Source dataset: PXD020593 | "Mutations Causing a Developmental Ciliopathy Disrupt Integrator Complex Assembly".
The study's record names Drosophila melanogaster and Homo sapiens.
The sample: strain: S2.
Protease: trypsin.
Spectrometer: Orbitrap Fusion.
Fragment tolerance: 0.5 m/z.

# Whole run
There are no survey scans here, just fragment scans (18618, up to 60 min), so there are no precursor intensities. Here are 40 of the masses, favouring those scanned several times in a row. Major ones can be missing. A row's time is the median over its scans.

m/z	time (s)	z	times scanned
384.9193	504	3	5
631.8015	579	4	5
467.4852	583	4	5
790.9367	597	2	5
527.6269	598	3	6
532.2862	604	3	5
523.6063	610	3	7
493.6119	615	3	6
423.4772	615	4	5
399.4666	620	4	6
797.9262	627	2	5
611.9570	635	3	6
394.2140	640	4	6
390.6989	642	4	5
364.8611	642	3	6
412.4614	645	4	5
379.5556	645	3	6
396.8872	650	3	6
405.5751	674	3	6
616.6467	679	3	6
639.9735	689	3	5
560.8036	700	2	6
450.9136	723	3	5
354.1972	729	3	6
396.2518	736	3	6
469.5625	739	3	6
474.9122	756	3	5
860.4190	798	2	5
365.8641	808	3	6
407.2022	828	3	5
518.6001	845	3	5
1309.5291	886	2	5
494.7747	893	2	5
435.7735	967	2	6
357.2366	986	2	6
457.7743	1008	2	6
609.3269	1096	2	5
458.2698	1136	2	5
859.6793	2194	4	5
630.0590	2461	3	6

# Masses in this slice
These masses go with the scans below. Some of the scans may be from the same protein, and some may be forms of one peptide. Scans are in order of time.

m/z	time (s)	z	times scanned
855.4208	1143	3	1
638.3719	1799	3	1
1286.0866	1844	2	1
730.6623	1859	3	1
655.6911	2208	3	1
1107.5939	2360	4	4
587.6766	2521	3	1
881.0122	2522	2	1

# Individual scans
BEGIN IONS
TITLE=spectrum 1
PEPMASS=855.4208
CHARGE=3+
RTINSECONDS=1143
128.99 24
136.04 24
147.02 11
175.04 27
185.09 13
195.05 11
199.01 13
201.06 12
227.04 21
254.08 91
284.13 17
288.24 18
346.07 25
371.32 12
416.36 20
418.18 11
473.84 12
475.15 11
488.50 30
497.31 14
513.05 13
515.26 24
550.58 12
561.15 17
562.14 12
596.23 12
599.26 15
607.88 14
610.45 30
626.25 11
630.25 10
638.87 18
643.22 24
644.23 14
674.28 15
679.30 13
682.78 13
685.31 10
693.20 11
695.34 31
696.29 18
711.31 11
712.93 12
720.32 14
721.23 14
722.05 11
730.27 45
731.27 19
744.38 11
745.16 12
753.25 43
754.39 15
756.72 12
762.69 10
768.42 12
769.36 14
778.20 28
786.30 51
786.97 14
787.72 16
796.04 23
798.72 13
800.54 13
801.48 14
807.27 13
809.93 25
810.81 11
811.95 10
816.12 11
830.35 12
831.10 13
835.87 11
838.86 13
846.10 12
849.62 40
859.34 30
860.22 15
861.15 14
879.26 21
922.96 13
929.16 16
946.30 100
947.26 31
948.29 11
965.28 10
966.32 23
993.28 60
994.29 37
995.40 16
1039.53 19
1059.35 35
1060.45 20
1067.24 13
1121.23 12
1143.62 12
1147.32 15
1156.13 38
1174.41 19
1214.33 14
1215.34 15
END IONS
Possible identities:
- PRPPIC(+57.02)GTNPEGNDLSESQVQIR (99%)
From: DNA-directed RNA polymerase I subunit RPA1 (RpI1, P91875)
Peak assignments: 175.04 y1, 254.08 b2, 288.24 y2, 497.31 b9^2 or y4-18, 515.26 y4, 561.15 b5, 610.45 b11^2, 626.25 y5-17, 638.87 b12^2, 643.22 y5, 721.23 b6, 730.27 y6, 731.27 y6 13C, 753.25 b14^2, 778.20 b7, 786.30 y14^2, 809.93 b15^2, 849.62 parent-18^3, 859.34 y7, 860.22 y7 13C, 879.26 b8, 946.30 y8, 947.26 y8 13C, 993.28 b9, 994.29 b9 13C, 1059.35 y9, 1060.45 y9 13C, 1156.13 y21^2, 1174.41 y10

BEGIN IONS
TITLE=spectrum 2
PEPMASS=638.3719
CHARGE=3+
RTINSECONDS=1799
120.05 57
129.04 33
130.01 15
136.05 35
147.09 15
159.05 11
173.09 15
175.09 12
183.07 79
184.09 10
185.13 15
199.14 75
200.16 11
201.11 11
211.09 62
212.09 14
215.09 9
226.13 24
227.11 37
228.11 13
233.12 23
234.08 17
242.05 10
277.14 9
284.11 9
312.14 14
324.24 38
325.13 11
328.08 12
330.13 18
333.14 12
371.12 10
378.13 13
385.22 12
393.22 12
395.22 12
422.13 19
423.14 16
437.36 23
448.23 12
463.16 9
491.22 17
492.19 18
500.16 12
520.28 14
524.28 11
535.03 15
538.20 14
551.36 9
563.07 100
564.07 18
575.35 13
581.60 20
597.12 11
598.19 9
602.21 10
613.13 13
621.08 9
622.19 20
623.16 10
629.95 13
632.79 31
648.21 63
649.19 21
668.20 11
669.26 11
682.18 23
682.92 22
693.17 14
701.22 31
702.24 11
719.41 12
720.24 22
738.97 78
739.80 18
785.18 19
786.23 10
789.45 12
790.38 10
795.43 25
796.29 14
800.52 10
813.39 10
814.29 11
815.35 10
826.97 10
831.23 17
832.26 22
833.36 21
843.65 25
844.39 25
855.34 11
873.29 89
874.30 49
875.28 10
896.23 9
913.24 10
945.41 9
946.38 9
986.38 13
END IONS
Possible identities:
- LLPLLVDYIPKPETSSK (99%)
From: ATP-dependent DNA helicase Q5 (RecQ5-RB, R4NTS1)
Peak assignments: 129.04 y1-18, 136.05 Y immonium, 147.09 y1, 199.14 a2, 227.11 b2, 324.24 b3, 422.13 y4, 437.36 b4 or y8^2, 551.36 y5, 563.07 y15^3, 575.35 y10^2, 648.21 y6, 649.19 y6 13C, 682.18 b12^2 or y12^2, 738.97 y13^2, 795.43 y14^2, 873.29 y8, 874.30 y8 13C, 986.38 y9

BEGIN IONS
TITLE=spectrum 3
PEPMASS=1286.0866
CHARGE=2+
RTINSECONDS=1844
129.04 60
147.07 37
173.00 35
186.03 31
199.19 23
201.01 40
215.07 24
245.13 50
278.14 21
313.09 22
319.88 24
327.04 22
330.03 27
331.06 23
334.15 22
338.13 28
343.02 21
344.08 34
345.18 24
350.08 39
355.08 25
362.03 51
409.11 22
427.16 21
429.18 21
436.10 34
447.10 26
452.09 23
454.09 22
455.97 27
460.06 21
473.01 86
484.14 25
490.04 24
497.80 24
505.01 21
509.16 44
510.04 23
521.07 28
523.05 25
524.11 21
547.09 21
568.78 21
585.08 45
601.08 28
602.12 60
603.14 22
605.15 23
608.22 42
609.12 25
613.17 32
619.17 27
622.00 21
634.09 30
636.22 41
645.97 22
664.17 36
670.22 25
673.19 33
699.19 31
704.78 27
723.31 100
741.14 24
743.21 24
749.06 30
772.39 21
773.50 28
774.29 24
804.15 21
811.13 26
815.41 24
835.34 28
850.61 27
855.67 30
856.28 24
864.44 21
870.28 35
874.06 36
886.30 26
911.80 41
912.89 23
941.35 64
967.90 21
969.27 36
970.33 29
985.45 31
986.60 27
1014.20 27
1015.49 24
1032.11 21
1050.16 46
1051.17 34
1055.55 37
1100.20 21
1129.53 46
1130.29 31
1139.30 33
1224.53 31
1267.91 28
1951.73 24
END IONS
Possible identities:
- TALSTFSNDGTDTMSTAFSISSAMK (90%)
From: Ubiquitin carboxyl-terminal hydrolase (Usp14, Q9VKZ8)
Peak assignments: 129.04 y1-18, 147.07 y1, 173.00 b2, 278.14 y2, 355.08 b4-18, 436.10 y4, 523.05 y5, 619.17 y6-17, 636.22 y6, 723.31 y7, 870.28 y8, 941.35 y9, 1129.53 y11

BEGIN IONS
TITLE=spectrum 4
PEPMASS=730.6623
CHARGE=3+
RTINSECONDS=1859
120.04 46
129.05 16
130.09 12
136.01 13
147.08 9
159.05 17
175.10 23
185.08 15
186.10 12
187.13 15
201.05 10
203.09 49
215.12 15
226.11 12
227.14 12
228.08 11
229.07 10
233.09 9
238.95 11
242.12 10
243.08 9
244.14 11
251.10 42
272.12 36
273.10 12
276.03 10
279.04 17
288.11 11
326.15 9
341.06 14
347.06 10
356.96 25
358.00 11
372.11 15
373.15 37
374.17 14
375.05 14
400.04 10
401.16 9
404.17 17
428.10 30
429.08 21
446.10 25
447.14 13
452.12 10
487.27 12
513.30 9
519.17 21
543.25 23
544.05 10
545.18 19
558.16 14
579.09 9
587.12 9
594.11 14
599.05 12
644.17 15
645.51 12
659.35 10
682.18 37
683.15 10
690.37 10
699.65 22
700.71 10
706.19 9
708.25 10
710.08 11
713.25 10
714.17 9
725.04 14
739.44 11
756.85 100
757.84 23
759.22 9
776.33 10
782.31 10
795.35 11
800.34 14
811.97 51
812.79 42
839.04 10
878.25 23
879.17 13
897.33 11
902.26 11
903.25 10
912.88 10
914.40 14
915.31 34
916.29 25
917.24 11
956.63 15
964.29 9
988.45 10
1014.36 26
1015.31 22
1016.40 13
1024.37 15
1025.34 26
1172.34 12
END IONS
Possible identities:
- FMTGIQPQDFFFHC(+57.02)MAGR (99%)
From: DNA-directed RNA polymerase I subunit RPA1 (RpI1, P91875)
Peak assignments: 120.04 F immonium, 175.10 y1, 251.10 a2, 279.04 b2, 594.11 y5, 644.17 y10^2, 708.25 y11^2, 713.25 y6-18, 756.85 y12^2, 811.97 y13-18^2, 878.25 y7, 879.17 y7 13C, 956.63 y16^2, 1025.34 y8, 1172.34 y9

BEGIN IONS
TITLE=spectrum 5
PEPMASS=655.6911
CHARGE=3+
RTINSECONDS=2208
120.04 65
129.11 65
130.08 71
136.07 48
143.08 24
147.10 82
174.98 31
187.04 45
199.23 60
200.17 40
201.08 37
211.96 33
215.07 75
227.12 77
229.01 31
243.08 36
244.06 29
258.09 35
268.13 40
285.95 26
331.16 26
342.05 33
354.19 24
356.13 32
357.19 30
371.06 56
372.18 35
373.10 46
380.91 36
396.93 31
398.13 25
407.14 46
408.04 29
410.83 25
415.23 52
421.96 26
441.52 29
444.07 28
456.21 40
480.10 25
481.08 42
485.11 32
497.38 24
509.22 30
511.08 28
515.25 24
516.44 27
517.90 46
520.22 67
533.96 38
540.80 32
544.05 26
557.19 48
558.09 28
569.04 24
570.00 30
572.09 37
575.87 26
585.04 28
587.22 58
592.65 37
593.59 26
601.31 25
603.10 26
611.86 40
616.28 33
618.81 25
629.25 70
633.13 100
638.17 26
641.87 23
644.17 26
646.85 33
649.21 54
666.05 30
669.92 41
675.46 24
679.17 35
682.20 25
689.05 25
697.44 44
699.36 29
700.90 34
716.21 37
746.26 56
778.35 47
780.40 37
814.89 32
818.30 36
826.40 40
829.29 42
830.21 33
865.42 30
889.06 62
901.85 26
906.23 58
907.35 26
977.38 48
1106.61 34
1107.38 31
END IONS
Possible identities:
- LIDAGYIIEAQELELFK (99%)
From: DNA-directed RNA polymerase I subunit RPA1 (RpI1, P91875)
Peak assignments: 120.04 F immonium, 136.07 Y immonium, 147.10 y1, 227.12 b2, 342.05 b3, 407.14 y3, 601.31 y10-18^2, 633.13 b6, 649.21 y5, 746.26 b7, 778.35 y6, 906.23 y7, 907.35 y7 13C, 977.38 y8, 1106.61 y9

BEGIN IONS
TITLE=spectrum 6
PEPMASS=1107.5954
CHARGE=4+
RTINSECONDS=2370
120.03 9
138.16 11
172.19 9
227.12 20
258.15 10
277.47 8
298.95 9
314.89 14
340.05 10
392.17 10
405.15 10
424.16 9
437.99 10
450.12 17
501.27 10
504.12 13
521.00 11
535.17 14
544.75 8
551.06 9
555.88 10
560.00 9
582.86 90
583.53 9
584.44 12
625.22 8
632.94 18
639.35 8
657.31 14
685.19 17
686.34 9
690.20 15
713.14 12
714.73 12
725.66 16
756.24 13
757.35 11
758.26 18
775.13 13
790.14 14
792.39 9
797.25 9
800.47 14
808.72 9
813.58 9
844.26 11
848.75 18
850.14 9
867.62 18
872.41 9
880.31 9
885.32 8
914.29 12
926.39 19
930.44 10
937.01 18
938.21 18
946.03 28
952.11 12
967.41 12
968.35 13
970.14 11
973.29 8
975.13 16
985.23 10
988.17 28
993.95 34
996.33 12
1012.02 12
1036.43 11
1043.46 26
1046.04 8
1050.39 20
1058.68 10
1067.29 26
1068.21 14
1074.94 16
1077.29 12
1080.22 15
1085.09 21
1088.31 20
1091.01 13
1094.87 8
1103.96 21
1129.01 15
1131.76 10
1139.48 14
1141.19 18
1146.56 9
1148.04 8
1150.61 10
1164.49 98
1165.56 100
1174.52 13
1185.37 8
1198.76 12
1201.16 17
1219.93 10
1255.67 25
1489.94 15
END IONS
Possible identities: not identified

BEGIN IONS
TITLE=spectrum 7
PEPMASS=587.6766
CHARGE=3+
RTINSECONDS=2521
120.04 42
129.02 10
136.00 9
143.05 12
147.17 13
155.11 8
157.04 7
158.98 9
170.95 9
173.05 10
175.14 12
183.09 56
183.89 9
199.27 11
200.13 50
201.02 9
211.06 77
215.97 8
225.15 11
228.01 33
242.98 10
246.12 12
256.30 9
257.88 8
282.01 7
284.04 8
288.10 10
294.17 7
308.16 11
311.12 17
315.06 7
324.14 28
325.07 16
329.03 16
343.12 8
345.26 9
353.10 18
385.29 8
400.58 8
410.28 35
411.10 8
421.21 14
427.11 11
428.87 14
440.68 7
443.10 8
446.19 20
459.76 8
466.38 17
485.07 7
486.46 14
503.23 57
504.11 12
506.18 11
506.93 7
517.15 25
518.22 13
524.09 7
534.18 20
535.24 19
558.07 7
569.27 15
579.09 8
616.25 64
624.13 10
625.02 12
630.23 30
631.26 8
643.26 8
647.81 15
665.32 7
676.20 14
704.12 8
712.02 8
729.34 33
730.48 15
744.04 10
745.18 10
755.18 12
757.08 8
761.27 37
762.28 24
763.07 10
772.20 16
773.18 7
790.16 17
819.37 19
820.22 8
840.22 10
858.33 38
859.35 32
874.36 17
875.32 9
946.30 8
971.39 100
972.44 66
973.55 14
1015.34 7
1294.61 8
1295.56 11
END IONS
Possible identities:
- NLTVSQFLEILGTVVK (99%)
From: Deterin (Det, Q9VEM2)
Peak assignments: 120.04 F immonium, 129.02 y1-18, 173.05 y3^2, 200.13 a2, 228.01 b2, 246.12 y2, 311.12 b3-18, 329.03 b3, 345.26 y3, 443.10 b8-18^2, 446.19 y4, 486.46 y9^2, 503.23 y5, 504.11 y5 13C, 517.15 b9^2, 616.25 y6, 630.23 b11^2, 643.26 b6, 729.34 y7, 730.48 y7 13C, 858.33 y8, 971.39 y9, 972.44 y9 13C, 1015.34 b9-17

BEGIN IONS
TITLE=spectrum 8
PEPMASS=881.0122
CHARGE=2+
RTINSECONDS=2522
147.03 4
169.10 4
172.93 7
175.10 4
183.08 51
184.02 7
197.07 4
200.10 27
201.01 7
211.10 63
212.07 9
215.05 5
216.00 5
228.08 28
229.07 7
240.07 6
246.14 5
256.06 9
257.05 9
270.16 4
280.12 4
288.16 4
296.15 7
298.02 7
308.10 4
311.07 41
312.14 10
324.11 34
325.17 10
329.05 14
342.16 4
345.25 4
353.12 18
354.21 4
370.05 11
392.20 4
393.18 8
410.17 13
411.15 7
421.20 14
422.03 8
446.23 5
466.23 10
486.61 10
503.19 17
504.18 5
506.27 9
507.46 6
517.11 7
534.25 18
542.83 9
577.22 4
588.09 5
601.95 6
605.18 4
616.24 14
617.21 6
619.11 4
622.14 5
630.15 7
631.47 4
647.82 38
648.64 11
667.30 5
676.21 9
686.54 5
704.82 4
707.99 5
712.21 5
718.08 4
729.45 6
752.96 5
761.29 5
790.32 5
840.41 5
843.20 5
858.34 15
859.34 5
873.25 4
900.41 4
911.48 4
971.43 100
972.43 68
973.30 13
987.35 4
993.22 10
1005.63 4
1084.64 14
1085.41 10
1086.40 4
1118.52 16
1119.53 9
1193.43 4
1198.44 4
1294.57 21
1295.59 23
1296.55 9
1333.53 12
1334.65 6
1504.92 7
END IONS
The same neutral mass as scan 7, in a different charge state and at about the same time. Recurring here: scan 7's y2, y3, y4, y5, y6, y7, y8 and y9.
Possible identities:
- NLTVSQFLEILGTVVK (99%)
From: Deterin (Det, Q9VEM2)
Peak assignments: 147.03 y1, 200.10 a2, 211.10 b2-17, 228.08 b2, 246.14 y2, 311.07 b3-18, 329.05 b3, 345.25 y3, 410.17 b4-18, 446.23 y4, 503.19 y5, 504.18 y5 13C, 616.24 y6, 617.21 y6 13C, 667.30 y12^2, 729.45 y7, 790.32 b7, 840.41 y8-18, 858.34 y8, 859.34 y8 13C, 971.43 y9, 972.43 y9 13C, 1118.52 y10, 1119.53 y10 13C, 1333.53 y12, 1334.65 y12 13C

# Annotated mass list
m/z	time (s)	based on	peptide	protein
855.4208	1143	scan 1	PRPPIC(+57.02)GTNPEGNDLSESQVQIR	RpI1
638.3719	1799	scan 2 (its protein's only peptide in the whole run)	LLPLLVDYIPKPETSSK	RecQ5-RB (rests on one peptide)
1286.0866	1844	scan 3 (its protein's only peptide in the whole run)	TALSTFSNDGTDTMSTAFSISSAMK	Usp14 (rests on one peptide)
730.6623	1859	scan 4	FMTGIQPQDFFFHC(+57.02)MAGR	RpI1
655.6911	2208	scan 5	LIDAGYIIEAQELELFK	RpI1
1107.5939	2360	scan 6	not assigned	-
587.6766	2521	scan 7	NLTVSQFLEILGTVVK	Det
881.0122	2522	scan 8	NLTVSQFLEILGTVVK	Det

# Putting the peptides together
- Scans 1, 4 and 5: 3 peptides of DNA-directed RNA polymerase I subunit RPA1 (RpI1, P91875). These scans cover residues 127-143, 698-720 and 933-950 of its 1642 residues.